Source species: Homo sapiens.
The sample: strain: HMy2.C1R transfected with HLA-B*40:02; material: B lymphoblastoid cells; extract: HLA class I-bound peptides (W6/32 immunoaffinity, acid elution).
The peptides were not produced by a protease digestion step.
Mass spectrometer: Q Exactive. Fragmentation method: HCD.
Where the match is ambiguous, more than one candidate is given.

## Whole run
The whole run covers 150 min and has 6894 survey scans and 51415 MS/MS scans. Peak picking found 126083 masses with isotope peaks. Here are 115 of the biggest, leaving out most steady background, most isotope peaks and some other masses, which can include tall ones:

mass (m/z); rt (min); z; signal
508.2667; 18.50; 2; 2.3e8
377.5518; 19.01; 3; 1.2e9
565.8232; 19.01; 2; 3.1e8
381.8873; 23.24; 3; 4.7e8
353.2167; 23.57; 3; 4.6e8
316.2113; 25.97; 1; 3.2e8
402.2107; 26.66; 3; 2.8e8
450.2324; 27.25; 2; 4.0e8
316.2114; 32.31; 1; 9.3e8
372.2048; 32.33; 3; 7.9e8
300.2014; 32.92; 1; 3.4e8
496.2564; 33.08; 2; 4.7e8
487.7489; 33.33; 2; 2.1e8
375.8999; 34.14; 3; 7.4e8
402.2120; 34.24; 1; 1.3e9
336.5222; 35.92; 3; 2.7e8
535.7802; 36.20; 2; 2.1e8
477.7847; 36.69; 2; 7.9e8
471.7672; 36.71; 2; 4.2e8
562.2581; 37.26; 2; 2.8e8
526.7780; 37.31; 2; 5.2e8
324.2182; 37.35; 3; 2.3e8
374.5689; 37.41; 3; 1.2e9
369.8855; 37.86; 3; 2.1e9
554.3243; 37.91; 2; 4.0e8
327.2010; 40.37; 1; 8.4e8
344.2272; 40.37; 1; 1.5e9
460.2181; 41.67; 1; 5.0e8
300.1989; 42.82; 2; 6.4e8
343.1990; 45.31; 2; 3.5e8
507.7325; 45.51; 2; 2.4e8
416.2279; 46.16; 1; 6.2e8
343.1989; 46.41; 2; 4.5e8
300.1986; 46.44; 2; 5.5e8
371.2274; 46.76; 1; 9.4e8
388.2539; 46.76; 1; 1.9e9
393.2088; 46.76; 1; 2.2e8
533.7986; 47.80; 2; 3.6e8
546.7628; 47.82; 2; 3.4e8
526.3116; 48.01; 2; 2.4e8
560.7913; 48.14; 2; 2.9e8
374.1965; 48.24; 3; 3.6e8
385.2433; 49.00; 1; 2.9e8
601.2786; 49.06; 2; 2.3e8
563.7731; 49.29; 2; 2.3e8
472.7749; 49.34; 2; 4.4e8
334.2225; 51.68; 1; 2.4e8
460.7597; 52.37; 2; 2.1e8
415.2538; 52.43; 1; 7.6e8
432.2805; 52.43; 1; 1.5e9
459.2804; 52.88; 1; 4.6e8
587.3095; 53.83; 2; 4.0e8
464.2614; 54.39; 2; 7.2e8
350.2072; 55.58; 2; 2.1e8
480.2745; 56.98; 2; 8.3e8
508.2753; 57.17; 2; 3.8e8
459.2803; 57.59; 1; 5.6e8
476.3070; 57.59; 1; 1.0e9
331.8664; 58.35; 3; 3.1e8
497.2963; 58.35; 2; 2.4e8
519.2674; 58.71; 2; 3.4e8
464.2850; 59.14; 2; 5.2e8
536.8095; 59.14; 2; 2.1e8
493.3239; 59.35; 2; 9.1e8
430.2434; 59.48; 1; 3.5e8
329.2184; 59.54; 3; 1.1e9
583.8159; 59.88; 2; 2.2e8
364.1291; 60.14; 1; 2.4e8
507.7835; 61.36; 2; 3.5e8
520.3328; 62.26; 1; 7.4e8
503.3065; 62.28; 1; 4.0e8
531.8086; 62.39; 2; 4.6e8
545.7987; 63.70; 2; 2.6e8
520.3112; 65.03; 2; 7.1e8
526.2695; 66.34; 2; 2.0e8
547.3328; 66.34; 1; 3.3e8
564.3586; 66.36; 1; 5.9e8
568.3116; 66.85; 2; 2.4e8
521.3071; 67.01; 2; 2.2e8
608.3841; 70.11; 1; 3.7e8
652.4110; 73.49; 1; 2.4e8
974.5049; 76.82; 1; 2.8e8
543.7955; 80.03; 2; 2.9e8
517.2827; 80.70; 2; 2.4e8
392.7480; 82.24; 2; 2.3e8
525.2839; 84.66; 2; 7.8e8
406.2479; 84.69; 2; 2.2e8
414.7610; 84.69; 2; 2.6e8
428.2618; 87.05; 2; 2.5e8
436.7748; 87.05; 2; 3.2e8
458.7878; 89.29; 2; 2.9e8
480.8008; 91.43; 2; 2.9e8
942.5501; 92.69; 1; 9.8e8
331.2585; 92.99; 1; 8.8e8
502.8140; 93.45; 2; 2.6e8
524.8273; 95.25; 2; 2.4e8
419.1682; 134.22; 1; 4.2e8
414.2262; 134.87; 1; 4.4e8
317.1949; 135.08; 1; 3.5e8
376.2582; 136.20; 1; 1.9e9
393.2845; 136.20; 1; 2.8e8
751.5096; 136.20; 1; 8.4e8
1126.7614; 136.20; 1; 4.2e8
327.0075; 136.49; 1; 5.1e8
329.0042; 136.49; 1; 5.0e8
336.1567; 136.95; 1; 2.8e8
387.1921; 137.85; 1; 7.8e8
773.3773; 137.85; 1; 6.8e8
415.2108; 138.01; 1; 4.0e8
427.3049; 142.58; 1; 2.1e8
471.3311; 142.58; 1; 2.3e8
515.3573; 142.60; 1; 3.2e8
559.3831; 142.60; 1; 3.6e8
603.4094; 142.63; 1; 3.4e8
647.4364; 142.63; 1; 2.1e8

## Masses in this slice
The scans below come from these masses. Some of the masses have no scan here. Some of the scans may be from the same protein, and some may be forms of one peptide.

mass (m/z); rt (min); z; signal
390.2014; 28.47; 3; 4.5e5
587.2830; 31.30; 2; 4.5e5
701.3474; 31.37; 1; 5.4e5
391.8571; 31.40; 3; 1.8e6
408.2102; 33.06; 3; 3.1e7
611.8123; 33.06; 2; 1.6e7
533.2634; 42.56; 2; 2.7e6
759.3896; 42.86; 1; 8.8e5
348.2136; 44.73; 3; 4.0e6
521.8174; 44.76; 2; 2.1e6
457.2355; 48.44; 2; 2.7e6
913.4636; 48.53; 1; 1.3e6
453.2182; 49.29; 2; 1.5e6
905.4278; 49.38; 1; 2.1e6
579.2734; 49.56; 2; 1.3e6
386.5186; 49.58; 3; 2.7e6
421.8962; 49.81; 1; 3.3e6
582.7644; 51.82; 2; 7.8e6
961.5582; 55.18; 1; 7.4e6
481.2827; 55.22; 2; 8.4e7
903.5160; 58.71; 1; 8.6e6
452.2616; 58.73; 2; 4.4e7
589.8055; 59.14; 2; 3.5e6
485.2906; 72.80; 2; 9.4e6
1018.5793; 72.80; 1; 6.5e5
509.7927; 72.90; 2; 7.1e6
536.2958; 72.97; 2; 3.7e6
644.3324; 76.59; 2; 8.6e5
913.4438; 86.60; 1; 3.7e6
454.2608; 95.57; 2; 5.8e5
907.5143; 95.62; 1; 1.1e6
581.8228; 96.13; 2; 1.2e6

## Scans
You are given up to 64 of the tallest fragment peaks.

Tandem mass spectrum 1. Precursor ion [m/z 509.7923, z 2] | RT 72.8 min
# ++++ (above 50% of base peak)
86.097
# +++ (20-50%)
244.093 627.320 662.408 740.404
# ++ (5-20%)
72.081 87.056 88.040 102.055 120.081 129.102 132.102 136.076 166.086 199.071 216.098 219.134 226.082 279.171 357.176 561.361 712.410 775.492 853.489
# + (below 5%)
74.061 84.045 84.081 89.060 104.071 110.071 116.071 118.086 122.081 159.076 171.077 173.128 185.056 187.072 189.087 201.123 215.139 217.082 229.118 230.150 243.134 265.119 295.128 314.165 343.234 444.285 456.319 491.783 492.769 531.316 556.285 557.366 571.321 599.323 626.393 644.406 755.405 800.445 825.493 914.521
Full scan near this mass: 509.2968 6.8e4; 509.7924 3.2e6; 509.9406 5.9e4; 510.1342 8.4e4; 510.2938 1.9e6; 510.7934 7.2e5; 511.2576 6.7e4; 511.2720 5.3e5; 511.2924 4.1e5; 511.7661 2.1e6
Identified fragments:
  132.102 y1
  219.134 y2
  561.361 y5
  662.408 y6
  775.492 y7
  244.093 b2
  357.176 b3
  800.445 b7
  201.123 y2-H2O
  226.082 b2-H2O
  87.056 a1
  216.098 a2
  171.077 internal TS-H2O
  189.087 internal TS
  215.139 internal IT
  230.150 internal TK
  243.134 internal EI
  343.234 internal ITK
  456.319 internal ITKL
  74.061 immonium T
  84.045 immonium E-H2O
  84.081 immonium K-NH3
  86.097 immonium L/I
  102.055 immonium E
Match: NEITKLTSL (confident, 99%)
Source protein: Centromere-associated protein E (CENPE, Q02224)

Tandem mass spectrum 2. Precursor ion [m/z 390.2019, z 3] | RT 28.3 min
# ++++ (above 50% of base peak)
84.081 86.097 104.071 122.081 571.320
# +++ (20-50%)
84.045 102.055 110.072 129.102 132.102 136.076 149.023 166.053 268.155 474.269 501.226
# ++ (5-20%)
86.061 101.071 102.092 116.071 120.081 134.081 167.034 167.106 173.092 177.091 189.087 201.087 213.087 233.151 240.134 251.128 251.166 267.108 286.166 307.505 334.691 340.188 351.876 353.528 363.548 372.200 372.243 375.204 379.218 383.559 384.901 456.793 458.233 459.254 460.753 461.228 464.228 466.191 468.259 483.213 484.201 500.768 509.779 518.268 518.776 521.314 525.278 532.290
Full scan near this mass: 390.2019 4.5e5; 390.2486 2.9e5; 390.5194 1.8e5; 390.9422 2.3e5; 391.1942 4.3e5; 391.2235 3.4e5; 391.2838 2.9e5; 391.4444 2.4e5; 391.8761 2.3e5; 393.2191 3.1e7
Identified fragments:
  132.102 y1
  474.269 y4
  571.320 y5
  286.166 y5^2
  334.691 y6^2
  501.226 b4
  240.134 b2-H2O
  484.201 b4-NH3
  84.045 immonium E-H2O
  84.081 immonium K-NH3
  86.097 immonium L/I
  102.055 immonium E
Match: KENEPPGREL (fairly confident, 90%)
Source protein: Sororin (CDCA5, Q96FF9)

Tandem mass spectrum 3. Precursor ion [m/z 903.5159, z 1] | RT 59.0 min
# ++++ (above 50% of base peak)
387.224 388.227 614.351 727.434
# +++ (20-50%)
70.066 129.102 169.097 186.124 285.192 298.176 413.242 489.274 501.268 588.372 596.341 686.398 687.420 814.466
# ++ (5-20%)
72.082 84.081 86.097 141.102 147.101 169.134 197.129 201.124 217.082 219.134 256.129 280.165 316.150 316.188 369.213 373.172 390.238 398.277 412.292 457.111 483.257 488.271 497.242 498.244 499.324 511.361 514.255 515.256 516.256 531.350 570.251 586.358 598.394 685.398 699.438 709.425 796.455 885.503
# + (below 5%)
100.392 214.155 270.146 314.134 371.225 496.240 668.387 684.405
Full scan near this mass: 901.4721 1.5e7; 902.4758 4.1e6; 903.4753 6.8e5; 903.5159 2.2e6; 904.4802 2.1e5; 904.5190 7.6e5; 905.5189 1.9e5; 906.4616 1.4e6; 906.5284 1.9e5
Identified fragments:
  531.350 y5
  588.372 y6
  217.082 b2
  316.150 b3
  373.172 b4
  501.268 b5
  614.351 b6
  727.434 b7
  814.466 b8
  483.257 b5-H2O
  596.341 b6-H2O
  709.425 b7-H2O
  796.455 b8-H2O
  586.358 a6
  699.438 a7
  885.503 precursor-H2O
  285.192 internal VGK
  398.277 internal VGKL
  412.292 internal GKLL
  72.082 immonium V
  84.081 immonium K-NH3
  86.097 immonium L/I
Match: SEVGKLLSA (confident, 99%)
Source protein: WD repeat-containing protein 54 (WDR54, Q9H977)

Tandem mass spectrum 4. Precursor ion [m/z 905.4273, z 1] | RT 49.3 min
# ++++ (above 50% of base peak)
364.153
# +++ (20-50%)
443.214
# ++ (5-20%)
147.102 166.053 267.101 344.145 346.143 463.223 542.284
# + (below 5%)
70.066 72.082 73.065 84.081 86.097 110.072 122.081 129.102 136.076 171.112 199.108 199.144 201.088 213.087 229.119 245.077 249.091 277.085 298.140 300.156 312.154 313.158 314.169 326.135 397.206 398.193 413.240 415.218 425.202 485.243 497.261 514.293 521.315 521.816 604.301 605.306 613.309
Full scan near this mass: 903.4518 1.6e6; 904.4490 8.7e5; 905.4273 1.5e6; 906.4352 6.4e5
Identified fragments:
  166.053 y1
  267.101 y2
  364.153 y3
  463.223 y4
  245.077 b2
  344.145 b3
  443.214 b4
  542.284 b5
  249.091 y2-H2O
  300.156 y3-CH4SO
  346.143 y3-H2O
  425.202 b4-H2O
  415.218 a4
  171.112 internal PT-CO
  199.108 internal PT
  199.144 internal VV
  314.169 internal DVV
  413.240 internal DVVV
  70.066 immonium P
  72.082 immonium V
Match: EDVVVPTM[+15.9949] (confident, 99%)
Source protein: Serine-protein kinase ATM (ATM, Q13315)

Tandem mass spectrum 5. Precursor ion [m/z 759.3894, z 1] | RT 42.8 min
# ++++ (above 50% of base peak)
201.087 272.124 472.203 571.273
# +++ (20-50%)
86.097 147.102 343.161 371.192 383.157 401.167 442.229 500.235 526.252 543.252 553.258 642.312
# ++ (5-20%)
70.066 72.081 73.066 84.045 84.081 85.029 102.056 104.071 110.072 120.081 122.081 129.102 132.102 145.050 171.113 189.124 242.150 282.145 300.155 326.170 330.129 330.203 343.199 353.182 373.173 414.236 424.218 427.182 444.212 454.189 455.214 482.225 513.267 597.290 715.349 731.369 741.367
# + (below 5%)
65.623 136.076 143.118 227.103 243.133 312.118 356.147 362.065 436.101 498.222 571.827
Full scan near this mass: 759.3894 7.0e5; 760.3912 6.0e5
Identified fragments:
  189.124 y2
  171.113 b2
  300.155 b3
  371.192 b4
  500.235 b5
  571.273 b6
  642.312 b7
  242.150 y3-H2O
  442.229 y5-H2O
  353.182 b4-H2O
  482.225 b5-H2O
  553.258 b6-H2O
  143.118 a2
  343.199 a4
  741.367 precursor-H2O
  272.124 internal AEA
  312.118 internal EAE-H2O
  330.129 internal EAE
  343.161 internal AEAA
  401.167 internal EAEA
  72.081 immonium V
  84.045 immonium E-H2O
  86.097 immonium L/I
  102.056 immonium E
Match: IGEAEAAV (leaning, 80%); or EAVAEAAV (doubtful, 5%); or another sequence or form (doubtful, 15%)
Another sequence also explains some of the peaks.

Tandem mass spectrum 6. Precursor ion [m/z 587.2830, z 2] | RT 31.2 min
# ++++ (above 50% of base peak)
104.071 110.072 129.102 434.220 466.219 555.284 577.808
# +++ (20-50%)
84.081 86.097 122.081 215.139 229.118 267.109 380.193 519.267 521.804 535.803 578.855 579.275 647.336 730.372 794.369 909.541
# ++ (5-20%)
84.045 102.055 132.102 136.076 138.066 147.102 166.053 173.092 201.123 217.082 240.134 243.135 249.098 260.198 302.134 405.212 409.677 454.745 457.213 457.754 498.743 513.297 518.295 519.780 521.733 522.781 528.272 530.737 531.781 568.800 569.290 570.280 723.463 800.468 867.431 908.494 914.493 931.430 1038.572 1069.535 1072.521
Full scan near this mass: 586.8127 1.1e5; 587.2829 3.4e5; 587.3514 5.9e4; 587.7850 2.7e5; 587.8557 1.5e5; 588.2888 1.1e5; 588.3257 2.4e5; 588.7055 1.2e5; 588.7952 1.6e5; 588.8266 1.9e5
Identified fragments:
  132.102 y1
  518.295 y4
  647.336 y5
  794.369 y6
  931.430 y7
  466.219 y7^2
  530.737 y8^2
  243.135 b2
  380.193 b3
  521.733 b8^2
  730.372 y6-CH4SO
  867.431 y7-CH4SO
  434.220 y7-CH4SO^2
  457.213 y7-H2O^2
  498.743 y8-CH4SO^2
  215.139 a2
  555.284 precursor-CH4SO^2
  84.045 immonium E-H2O
  86.097 immonium L/I
  102.055 immonium E
  110.072 immonium H
Match: LEHM[+15.9949]ETERL (confident, 99%)
Source protein: Centromere-associated protein E (CENPE, Q02224)

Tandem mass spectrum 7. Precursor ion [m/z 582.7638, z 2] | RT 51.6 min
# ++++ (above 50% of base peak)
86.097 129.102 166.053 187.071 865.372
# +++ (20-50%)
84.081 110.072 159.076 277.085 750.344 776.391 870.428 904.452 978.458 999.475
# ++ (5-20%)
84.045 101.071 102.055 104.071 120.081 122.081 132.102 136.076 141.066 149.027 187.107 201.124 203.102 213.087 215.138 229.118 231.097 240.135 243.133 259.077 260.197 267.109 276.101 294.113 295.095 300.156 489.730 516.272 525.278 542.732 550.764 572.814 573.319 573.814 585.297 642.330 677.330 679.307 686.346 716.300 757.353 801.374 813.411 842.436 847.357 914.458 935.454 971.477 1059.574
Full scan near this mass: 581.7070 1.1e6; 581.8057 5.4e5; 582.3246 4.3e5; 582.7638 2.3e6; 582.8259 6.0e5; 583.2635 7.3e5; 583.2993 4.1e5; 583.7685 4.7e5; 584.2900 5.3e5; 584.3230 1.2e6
Identified fragments:
  166.053 y1
  295.095 y2
  679.307 y5
  750.344 y6
  865.372 y7
  978.458 y8
  489.730 y8^2
  187.071 b2
  300.156 b3
  757.353 b7
  870.428 b8
  999.475 b9
  231.097 y2-CH4SO
  277.085 y2-H2O
  686.346 y6-CH4SO
  801.374 y7-CH4SO
  847.357 y7-H2O
  914.458 y8-CH4SO
  159.076 a2
  842.436 a8
  971.477 a9
  550.764 precursor-CH4SO^2
  201.124 internal LD-CO
  215.138 internal EL-CO
  229.118 internal LD
  243.133 internal EL
  84.045 immonium E-H2O
  86.097 immonium L/I
  102.055 immonium E
Match: GELDARDLEM[+15.9949] (confident, 99%)
Source protein: Sororin (CDCA5, Q96FF9)

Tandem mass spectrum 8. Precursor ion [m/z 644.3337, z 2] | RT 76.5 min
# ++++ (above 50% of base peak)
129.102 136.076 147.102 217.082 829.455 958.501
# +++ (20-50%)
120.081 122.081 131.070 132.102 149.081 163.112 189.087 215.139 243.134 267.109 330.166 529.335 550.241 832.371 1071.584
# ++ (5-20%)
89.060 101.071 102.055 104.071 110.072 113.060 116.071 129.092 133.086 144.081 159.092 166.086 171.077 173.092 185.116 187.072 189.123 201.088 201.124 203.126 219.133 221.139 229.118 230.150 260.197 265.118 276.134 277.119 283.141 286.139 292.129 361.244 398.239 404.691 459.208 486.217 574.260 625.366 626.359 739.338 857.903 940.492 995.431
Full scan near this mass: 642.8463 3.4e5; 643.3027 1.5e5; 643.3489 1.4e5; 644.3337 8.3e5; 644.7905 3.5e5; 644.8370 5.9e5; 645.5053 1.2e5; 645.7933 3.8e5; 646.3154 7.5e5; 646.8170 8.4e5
Identified fragments:
  132.102 y1
  260.197 y2
  361.244 y3
  529.335 y5
  829.455 y7
  958.501 y8
  1071.584 y9
  217.082 b2
  330.166 b3
  459.208 b4
  625.366 y6-H2O
  940.492 y8-H2O
  189.087 a2
  283.141 internal NPA
  398.239 internal PATK
  102.055 immonium E
  159.092 immonium W
Match: SEIEWNPATKL (confident, 99%)
Source protein: Centromere-associated protein E (CENPE, Q02224)

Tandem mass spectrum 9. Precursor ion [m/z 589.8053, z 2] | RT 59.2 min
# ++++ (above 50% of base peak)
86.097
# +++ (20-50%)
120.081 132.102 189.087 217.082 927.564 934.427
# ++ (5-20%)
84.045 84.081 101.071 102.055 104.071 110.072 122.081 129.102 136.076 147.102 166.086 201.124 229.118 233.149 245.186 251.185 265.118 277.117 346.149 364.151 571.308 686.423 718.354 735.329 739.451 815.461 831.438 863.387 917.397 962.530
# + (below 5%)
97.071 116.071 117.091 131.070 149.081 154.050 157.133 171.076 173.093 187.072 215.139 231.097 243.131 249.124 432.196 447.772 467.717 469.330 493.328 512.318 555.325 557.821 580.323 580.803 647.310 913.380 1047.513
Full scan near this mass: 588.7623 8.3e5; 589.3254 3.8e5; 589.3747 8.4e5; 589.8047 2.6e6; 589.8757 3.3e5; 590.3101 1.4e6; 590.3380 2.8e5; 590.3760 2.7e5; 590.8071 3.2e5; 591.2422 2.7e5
Identified fragments:
  132.102 y1
  245.186 y2
  686.423 y6
  815.461 y7
  962.530 y8
  217.082 b2
  364.151 b3
  735.329 b6
  863.387 b7
  432.196 b7^2
  934.427 b8
  467.717 b8^2
  1047.513 b9
  917.397 b8-NH3
  189.087 a2
  580.803 precursor-H2O^2
  249.124 internal EF-CO
  277.117 internal EF
  84.045 immonium E-H2O
  84.081 immonium K-NH3
  86.097 immonium L/I
  101.071 immonium Q
  102.055 immonium E
  120.081 immonium F
Match: SEFENKQALL (confident, 99%)
Source protein: Serine-protein kinase ATM (ATM, Q13315)

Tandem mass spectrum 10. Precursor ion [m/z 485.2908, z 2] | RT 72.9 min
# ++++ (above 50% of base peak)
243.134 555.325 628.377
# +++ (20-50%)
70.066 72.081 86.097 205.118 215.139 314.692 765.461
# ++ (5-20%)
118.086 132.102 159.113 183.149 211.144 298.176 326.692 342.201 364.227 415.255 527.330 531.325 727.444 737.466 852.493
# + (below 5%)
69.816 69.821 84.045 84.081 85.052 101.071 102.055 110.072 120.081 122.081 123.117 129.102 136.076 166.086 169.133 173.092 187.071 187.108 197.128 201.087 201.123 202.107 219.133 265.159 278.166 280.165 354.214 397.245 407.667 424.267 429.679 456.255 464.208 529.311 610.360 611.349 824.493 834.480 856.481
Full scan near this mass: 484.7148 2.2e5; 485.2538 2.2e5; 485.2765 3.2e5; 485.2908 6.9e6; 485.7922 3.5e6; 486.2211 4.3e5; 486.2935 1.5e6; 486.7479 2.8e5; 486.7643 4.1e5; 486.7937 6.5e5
Identified fragments:
  118.086 y1
  205.118 y2
  531.325 y5
  628.377 y6
  314.692 y6^2
  727.444 y7
  364.227 y7^2
  856.481 y8
  243.134 b2
  342.201 b3
  765.461 b7
  852.493 b8
  187.108 y2-H2O
  611.349 y6-NH3
  834.480 b8-H2O
  215.139 a2
  737.466 a7
  824.493 a8
  169.133 internal VP-CO
  197.128 internal VP
  424.267 internal PGLR
  70.066 immonium P
  72.081 immonium V
  84.045 immonium E-H2O
  86.097 immonium L/I
  102.055 immonium E
Match: LEVPGLRSV (fairly confident, 90%); or LEVPGRLSV (doubtful, 5%)
The order of two neighbouring residues is in doubt.
Source protein: tRNA (guanine(26)-N(2))-dimethyltransferase (TRMT1, Q9NXH9)

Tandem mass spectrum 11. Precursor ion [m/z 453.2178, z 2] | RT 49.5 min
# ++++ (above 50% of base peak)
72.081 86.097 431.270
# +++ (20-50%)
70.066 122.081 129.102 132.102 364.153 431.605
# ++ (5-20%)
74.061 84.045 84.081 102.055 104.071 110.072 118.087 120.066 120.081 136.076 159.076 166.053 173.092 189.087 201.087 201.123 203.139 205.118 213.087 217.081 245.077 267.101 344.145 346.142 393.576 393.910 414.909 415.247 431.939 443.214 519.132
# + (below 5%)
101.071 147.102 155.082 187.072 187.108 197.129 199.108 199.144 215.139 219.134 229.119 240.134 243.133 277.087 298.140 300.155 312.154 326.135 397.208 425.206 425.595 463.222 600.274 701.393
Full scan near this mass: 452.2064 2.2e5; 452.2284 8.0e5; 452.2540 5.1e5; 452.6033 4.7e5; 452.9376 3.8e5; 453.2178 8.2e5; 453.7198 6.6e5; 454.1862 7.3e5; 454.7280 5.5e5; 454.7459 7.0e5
The same neutral mass as scan 4, at another charge and at about the same time. Recurring here: that scan's b2, b3, b4, y1, y2, y3 and y4.
Identified fragments:
  166.053 y1
  267.101 y2
  364.153 y3
  463.222 y4
  245.077 b2
  344.145 b3
  443.214 b4
  300.155 y3-CH4SO
  346.142 y3-H2O
  326.135 b3-H2O
  425.206 b4-H2O
  102.055 a1
  217.081 a2
  70.066 immonium P
  72.081 immonium V
  74.061 immonium T
  84.045 immonium E-H2O
Match: EDVVVPTM[+15.9949] (confident, 99%)
Source protein: Serine-protein kinase ATM (ATM, Q13315)

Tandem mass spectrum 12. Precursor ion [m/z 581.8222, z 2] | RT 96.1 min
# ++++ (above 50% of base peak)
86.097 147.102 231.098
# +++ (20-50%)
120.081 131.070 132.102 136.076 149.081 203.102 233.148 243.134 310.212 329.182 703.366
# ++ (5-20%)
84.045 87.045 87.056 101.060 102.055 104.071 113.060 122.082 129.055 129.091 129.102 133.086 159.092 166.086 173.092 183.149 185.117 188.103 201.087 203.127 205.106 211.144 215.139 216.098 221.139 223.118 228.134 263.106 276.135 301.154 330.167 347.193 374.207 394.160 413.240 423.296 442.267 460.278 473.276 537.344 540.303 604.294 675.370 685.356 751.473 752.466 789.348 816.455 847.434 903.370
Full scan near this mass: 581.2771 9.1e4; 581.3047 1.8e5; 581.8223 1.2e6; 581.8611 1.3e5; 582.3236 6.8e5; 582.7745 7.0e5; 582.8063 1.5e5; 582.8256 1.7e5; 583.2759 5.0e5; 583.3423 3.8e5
Identified fragments:
  132.102 y1
  233.148 y2
  347.193 y3
  460.278 y4
  231.098 b2
  394.160 b3
  604.294 b5
  703.366 b6
  816.455 b7
  215.139 y2-H2O
  329.182 y3-H2O
  330.167 y3-NH3
  442.267 y4-H2O
  751.473 y7-H2O
  685.356 b6-H2O
  203.102 a2
  675.370 a6
  183.149 internal PL-CO
  188.103 internal NT-CO
  211.144 internal PL
  216.098 internal NT
  228.134 internal IN
  310.212 internal PLV
  374.207 internal YPL
  423.296 internal PLVI
  473.276 internal YPLV
  84.045 immonium E-H2O
  86.097 immonium L/I
  87.056 immonium N
  102.055 immonium E
  136.076 immonium Y
Match: TEYPLVINTL (confident, 99%)
Source protein: Protein C-mannosyl-transferase DPY19L1 (DPY19L1, Q2PZI1)

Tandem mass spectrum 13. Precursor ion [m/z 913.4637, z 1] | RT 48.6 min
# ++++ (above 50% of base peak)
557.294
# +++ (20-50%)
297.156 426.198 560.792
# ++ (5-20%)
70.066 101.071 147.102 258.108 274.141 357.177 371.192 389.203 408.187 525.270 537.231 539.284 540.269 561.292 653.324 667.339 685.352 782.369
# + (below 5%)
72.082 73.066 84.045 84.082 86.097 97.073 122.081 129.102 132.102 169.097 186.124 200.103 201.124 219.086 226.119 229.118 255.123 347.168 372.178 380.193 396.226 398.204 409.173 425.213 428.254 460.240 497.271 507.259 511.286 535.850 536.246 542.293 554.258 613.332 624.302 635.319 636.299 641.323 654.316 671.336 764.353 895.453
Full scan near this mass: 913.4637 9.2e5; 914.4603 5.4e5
Identified fragments:
  132.102 y1
  389.203 y3
  460.240 y4
  557.294 y5
  685.352 y6
  229.118 b2
  357.177 b3
  525.270 b5
  653.324 b6
  782.369 b7
  371.192 y3-H2O
  539.284 y5-H2O
  540.269 y5-NH3
  667.339 y6-H2O
  507.259 b5-H2O
  635.319 b6-H2O
  636.299 b6-NH3
  764.353 b7-H2O
  201.124 a2
  497.271 a5
  895.453 precursor-H2O
  169.097 internal PA
  200.103 internal AQ
  226.119 internal QP
  258.108 internal EQ
  297.156 internal QPA
  425.213 internal QPAQ
  426.198 internal EQPA
  70.066 immonium P
  72.082 immonium V
  84.045 immonium E-H2O
  86.097 immonium L/I
  101.071 immonium Q
Match: VEQPAQEL (confident, 99%)
Source protein: Zinc finger protein ZFAT (ZFAT, Q9P243)

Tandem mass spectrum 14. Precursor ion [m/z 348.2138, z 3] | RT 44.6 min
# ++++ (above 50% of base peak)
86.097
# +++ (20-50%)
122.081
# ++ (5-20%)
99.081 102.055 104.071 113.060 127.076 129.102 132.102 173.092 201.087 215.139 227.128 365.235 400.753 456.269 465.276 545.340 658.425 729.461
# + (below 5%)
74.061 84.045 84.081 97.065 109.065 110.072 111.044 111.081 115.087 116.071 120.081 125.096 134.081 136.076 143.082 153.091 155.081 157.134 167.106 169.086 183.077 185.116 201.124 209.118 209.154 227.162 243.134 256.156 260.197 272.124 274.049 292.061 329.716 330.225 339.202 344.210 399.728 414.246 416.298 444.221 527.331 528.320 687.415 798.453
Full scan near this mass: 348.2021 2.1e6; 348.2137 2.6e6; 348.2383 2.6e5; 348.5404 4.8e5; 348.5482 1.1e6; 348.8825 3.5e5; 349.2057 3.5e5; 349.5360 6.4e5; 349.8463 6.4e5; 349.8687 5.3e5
Identified fragments:
  132.102 y1
  260.197 y2
  416.298 y3
  545.340 y4
  658.425 y5
  329.716 y5^2
  729.461 y6
  365.235 y6^2
  400.753 y7^2
  465.276 y8^2
  243.134 b2
  456.269 b8^2
  527.331 y4-H2O
  528.320 y4-NH3
  215.139 a2
  115.087 internal AA-CO
  143.082 internal AA
  173.092 internal EA-CO
  183.077 internal EA-H2O
  201.087 internal EA
  272.124 internal EAA
  414.246 internal ERK
  84.045 immonium E-H2O
  84.081 immonium K-NH3
  86.097 immonium L/I
  102.055 immonium E
Match: IEAAIERKI (confident, 99%)
Source protein: Transcription factor RelB (RELB, Q01201)

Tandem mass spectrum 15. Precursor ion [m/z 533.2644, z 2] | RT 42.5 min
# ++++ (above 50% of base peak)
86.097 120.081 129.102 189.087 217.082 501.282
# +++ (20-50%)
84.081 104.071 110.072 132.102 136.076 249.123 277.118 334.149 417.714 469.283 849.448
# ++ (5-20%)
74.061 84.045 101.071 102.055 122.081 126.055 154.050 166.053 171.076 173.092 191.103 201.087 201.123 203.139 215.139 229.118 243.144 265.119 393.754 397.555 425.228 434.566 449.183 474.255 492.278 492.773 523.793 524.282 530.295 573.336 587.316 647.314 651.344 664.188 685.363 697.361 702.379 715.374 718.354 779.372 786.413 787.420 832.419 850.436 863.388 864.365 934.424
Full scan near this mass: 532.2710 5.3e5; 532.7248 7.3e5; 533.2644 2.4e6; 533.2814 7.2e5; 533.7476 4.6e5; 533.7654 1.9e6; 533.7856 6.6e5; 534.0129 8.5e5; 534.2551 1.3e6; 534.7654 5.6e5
Compared with scan 9, this peptide measures about 113.08 Da lighter. Shared peaks include scan 9's b2, b7, b8 and y1. Shifted by that mass: scan 9's y6 to 573.336 (y5 here), y7 to 702.379 (y6 here), y8 to 849.448 (y7 here).
Identified fragments:
  132.102 y1
  203.139 y2
  573.336 y5
  702.379 y6
  849.448 y7
  425.228 y7^2
  217.082 b2
  863.388 b7
  934.424 b8
  832.419 y7-NH3
  189.087 a2
  84.045 immonium E-H2O
  84.081 immonium K-NH3
  86.097 immonium L/I
  101.071 immonium Q
  102.055 immonium E
  120.081 immonium F
Match: SEFENKQAL (confident, 99%)
Source protein: Serine-protein kinase ATM (ATM, Q13315)

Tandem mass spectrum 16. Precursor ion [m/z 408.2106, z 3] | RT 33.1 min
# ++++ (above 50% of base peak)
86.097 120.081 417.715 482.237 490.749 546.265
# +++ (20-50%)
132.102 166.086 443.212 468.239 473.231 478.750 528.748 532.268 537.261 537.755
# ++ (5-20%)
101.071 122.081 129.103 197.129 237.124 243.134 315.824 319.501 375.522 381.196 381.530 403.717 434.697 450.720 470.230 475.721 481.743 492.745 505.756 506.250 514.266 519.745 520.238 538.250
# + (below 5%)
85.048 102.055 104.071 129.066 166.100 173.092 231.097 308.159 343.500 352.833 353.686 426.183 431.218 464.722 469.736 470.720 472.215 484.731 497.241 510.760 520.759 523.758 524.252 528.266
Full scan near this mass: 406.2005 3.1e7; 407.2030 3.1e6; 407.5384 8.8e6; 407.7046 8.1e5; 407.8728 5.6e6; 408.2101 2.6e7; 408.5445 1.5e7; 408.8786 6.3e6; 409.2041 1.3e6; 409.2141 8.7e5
Identified fragments:
  132.102 y1
  231.097 b2
  353.686 b5^2
  417.715 b6^2
  482.237 b7^2
  546.265 b8^2
  243.134 y2-NH3
  473.231 b7-H2O^2
  537.261 b8-H2O^2
  537.755 b8-NH3^2
  86.097 immonium L/I
  101.071 immonium Q
  102.055 immonium E
Match: TERRYQEQL (confident, 99%)
Source protein: Rho guanine nucleotide exchange factor 39 (ARHGEF39, Q8N4T4)

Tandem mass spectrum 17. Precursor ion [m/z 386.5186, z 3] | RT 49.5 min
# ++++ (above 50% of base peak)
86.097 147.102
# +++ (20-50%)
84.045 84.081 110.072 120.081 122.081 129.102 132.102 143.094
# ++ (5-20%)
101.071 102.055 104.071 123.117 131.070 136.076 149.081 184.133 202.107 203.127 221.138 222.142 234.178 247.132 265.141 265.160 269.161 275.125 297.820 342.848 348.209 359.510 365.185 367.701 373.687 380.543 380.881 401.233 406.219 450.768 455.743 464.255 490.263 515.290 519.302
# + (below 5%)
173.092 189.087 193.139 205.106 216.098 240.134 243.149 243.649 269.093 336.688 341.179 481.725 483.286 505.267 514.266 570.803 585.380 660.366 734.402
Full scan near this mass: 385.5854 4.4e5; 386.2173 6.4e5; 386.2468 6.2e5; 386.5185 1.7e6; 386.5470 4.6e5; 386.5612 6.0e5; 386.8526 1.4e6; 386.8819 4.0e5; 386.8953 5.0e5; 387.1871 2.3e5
Identified fragments:
  132.102 y1
  269.161 y2
  406.219 y3
  519.302 y4
  367.701 y6^2
  365.185 precursor-CH4SO^3
  84.045 immonium E-H2O
  86.097 immonium L/I
  101.071 immonium Q
  102.055 immonium E
  110.072 immonium H
  120.081 immonium F
Match: M[+15.9949]EFSQIHHL (confident, 99%)
Source protein: Zinc finger protein 710 (ZNF710, Q8N1W2)

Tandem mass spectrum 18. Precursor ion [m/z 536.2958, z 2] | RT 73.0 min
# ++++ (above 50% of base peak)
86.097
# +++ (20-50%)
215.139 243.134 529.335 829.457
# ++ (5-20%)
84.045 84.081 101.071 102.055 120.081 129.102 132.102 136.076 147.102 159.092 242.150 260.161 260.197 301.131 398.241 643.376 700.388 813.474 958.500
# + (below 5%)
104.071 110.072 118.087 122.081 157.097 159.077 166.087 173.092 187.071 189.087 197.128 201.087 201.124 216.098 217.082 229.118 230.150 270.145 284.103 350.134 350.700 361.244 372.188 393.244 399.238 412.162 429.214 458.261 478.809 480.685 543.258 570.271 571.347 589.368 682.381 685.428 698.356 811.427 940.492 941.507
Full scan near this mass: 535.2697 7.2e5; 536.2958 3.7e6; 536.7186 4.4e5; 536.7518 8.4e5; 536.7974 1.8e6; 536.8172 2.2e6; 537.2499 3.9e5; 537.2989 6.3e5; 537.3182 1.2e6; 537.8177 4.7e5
Relative to scan 8, this peptide measures about 216.08 Da lighter. Recurring here: that scan's y1, y2, y3, y5, y7 and y8. Shifted by that mass: scan 8's b4 to 243.134 (b2 here).
Identified fragments:
  132.102 y1
  260.197 y2
  361.244 y3
  529.335 y5
  643.376 y6
  829.457 y7
  958.500 y8
  243.134 b2
  429.214 b3
  543.258 b4
  940.492 b8
  215.139 a2
  173.092 internal AT
  230.150 internal TK
  270.145 internal PAT
  301.131 internal WN
  398.241 internal PATK
  84.045 immonium E-H2O
  84.081 immonium K-NH3
  86.097 immonium L/I
  102.055 immonium E
  159.092 immonium W
Match: IEWNPATKL (confident, 99%)
Source protein: Centromere-associated protein E (CENPE, Q02224)

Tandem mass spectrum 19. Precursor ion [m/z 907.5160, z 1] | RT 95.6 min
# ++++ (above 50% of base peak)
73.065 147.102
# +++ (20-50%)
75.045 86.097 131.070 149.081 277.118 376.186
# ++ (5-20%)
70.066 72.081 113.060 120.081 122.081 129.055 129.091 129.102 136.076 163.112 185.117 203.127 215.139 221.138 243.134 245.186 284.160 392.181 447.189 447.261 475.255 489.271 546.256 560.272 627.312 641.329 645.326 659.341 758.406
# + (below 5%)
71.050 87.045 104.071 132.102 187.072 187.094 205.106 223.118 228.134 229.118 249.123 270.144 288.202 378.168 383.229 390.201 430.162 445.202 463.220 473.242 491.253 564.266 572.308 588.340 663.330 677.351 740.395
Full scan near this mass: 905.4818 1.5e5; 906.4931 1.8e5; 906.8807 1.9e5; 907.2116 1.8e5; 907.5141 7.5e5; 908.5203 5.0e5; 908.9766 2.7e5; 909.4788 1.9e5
Identified fragments:
  132.102 y1
  245.186 y2
  277.118 b2
  376.186 b3
  475.255 b4
  663.330 b6
  645.326 b6-H2O
  758.406 b7-H2O
  249.123 a2
  447.261 a4
  72.081 immonium V
  86.097 immonium L/I
  120.081 immonium F
Match: FEVVSTLI (confident, 99%)
Source protein: Protein YIPF4 (YIPF4, Q9BSR8)

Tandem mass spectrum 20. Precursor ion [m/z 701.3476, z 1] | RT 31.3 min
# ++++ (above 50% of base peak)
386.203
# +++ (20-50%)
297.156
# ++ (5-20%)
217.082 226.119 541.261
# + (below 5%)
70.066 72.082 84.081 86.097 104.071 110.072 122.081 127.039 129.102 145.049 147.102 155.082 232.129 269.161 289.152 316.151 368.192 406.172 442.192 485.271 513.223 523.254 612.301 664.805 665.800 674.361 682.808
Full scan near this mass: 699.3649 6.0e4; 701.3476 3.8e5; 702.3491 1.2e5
Identified fragments:
  232.129 y3
  289.152 y4
  386.203 y5
  485.271 y6
  217.082 b2
  316.151 b3
  541.261 b6
  612.301 b7
  523.254 b6-H2O
  155.082 internal PG
  226.119 internal PGA
  297.156 internal PGAA
  70.066 immonium P
  72.082 immonium V
Match: SEVPGAAA (confident, 99%)
Source protein: Endoplasmic reticulum membrane protein complex subunit 7 (EMC7, Q9NPA0)

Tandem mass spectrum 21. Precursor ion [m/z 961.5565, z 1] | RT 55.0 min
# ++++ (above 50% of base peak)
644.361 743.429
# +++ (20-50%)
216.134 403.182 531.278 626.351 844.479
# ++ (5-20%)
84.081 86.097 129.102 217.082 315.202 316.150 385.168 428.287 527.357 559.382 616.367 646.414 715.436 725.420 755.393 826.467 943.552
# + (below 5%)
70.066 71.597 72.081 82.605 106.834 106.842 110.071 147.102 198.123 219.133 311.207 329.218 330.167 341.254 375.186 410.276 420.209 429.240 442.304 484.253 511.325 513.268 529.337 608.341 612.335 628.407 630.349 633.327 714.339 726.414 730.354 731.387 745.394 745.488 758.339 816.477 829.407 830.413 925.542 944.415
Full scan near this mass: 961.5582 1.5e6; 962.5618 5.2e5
Identified fragments:
  219.133 y2
  559.382 y5
  646.414 y6
  745.488 y7
  217.082 b2
  316.150 b3
  403.182 b4
  531.278 b5
  644.361 b6
  743.429 b7
  844.479 b8
  628.407 y6-H2O
  385.168 b4-H2O
  513.268 b5-H2O
  626.351 b6-H2O
  725.420 b7-H2O
  826.467 b8-H2O
  375.186 a4
  616.367 a6
  715.436 a7
  816.477 a8
  943.552 precursor-H2O
  198.123 internal SK-H2O
  216.134 internal SK
  311.207 internal SKI-H2O
  315.202 internal VSK
  329.218 internal SKI
  341.254 internal KIV
  428.287 internal VSKI
  442.304 internal KIVT
  72.081 immonium V
  84.081 immonium K-NH3
  86.097 immonium L/I
Match: SEVSKIVTV (confident, 99%)
Source protein: Shugoshin 2 (SGO2, Q562F6)

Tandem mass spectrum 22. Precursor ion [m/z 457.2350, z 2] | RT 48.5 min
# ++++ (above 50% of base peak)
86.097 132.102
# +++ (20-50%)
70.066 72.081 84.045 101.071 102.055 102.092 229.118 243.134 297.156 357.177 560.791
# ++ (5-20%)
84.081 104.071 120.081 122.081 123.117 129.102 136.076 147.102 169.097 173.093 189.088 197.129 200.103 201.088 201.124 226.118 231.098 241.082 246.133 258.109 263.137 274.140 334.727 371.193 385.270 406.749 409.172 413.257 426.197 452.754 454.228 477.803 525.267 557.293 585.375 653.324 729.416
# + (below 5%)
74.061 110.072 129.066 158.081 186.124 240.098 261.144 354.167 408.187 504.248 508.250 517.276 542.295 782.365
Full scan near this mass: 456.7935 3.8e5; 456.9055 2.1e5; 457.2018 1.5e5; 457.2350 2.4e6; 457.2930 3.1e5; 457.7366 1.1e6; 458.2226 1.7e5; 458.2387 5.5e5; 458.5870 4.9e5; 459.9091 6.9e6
The same neutral mass as scan 13, in a different charge state and at about the same time. Shared peaks include scan 13's b2, b3, b5, b6, b7, y1 and y5.
Identified fragments:
  132.102 y1
  261.144 y2
  557.293 y5
  229.118 b2
  357.177 b3
  454.228 b4
  525.267 b5
  653.324 b6
  782.365 b7
  243.134 y2-H2O
  371.193 y3-H2O
  201.124 a2
  169.097 internal PA
  200.103 internal AQ
  226.118 internal QP
  240.098 internal EQ-H2O
  258.109 internal EQ
  297.156 internal QPA
  426.197 internal EQPA
  70.066 immonium P
  72.081 immonium V
  84.045 immonium E-H2O
  86.097 immonium L/I
  101.071 immonium Q
  102.055 immonium E
Match: VEQPAQEL (confident, 99%)
Source protein: Zinc finger protein ZFAT (ZFAT, Q9P243)

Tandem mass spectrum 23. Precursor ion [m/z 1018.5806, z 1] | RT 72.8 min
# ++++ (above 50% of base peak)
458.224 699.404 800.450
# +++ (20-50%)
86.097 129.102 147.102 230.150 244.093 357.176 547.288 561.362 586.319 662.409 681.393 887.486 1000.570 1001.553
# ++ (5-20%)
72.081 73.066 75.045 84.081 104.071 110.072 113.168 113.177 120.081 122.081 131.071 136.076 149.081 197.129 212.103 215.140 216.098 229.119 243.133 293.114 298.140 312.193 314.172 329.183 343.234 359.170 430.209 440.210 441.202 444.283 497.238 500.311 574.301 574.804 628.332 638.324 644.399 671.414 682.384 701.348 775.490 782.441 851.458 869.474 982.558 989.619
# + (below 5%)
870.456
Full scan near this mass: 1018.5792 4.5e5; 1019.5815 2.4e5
Same neutral mass as scan 1, in a different charge state and at about the same time. Shared peaks include scan 1's b2, b3, b7, y5, y6 and y7.
Identified fragments:
  561.362 y5
  662.409 y6
  775.490 y7
  244.093 b2
  357.176 b3
  458.224 b4
  586.319 b5
  699.404 b6
  800.450 b7
  887.486 b8
  644.399 y6-H2O
  440.210 b4-H2O
  441.202 b4-NH3
  681.393 b6-H2O
  782.441 b7-H2O
  869.474 b8-H2O
  870.456 b8-NH3
  216.098 a2
  329.183 a3
  1000.570 precursor-H2O
  1001.553 precursor-NH3
  197.129 internal IT-H2O
  215.140 internal IT
  230.150 internal TK
  243.133 internal EI
  343.234 internal ITK
  444.283 internal TKLT
  84.081 immonium K-NH3
  86.097 immonium L/I
Match: NEITKLTSL (confident, 99%)
Source protein: Centromere-associated protein E (CENPE, Q02224)

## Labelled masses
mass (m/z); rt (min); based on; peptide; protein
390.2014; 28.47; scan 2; KENEPPGREL; CDCA5
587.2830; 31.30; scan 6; LEHM[+15.9949]ETERL; CENPE
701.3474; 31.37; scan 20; SEVPGAAA; EMC7
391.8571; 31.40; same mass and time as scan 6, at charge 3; LEHM[+15.9949]ETERL; CENPE
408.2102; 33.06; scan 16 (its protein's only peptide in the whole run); TERRYQEQL; ARHGEF39 (rests on one peptide)
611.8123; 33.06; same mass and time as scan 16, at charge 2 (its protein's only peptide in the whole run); TERRYQEQL; ARHGEF39 (rests on one peptide)
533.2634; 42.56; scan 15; SEFENKQAL; ATM
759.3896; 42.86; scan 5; IGEAEAAV (uncertain); -
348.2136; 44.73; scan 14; IEAAIERKI; RELB
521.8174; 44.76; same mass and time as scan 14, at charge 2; IEAAIERKI; RELB
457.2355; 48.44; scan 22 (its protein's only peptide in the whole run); VEQPAQEL; ZFAT (rests on one peptide)
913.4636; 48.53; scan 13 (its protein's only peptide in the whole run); VEQPAQEL; ZFAT (rests on one peptide)
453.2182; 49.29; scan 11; EDVVVPTM[+15.9949]; ATM
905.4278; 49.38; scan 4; EDVVVPTM[+15.9949]; ATM
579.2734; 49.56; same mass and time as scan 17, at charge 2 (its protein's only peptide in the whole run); M[+15.9949]EFSQIHHL; ZNF710 (rests on one peptide)
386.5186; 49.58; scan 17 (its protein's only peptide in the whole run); M[+15.9949]EFSQIHHL; ZNF710 (rests on one peptide)
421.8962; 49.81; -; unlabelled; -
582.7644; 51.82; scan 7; GELDARDLEM[+15.9949]; CDCA5
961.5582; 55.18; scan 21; SEVSKIVTV; SGO2
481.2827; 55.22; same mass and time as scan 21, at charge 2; SEVSKIVTV; SGO2
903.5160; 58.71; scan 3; SEVGKLLSA; WDR54
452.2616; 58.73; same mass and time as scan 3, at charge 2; SEVGKLLSA; WDR54
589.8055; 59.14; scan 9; SEFENKQALL; ATM
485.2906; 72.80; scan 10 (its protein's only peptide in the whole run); LEVPGLRSV; TRMT1 (rests on one peptide)
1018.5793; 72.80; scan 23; NEITKLTSL; CENPE
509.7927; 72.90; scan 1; NEITKLTSL; CENPE
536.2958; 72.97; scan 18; IEWNPATKL; CENPE
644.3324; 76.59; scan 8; SEIEWNPATKL; CENPE
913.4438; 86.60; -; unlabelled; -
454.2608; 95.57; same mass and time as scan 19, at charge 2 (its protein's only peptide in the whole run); FEVVSTLI; YIPF4 (rests on one peptide)
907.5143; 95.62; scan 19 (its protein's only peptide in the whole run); FEVVSTLI; YIPF4 (rests on one peptide)
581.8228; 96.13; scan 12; TEYPLVINTL; DPY19L1

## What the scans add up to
- Scans 1, 6, 8, 18 and 23: 4 peptides of Centromere-associated protein E (CENPE, Q02224). These scans cover residues 480-490, 695-703 and 1174-1182 of its 2701 residues.
- Scans 2 and 7: 2 peptides of Sororin (CDCA5, Q96FF9). These scans cover residues 88-97 and 129-138 of its 252 residues.
- Scans 4, 9, 11 and 15: 3 peptides of Serine-protein kinase ATM (ATM, Q13315). These scans cover residues 2408-2417 and 2660-2667 of its 3056 residues.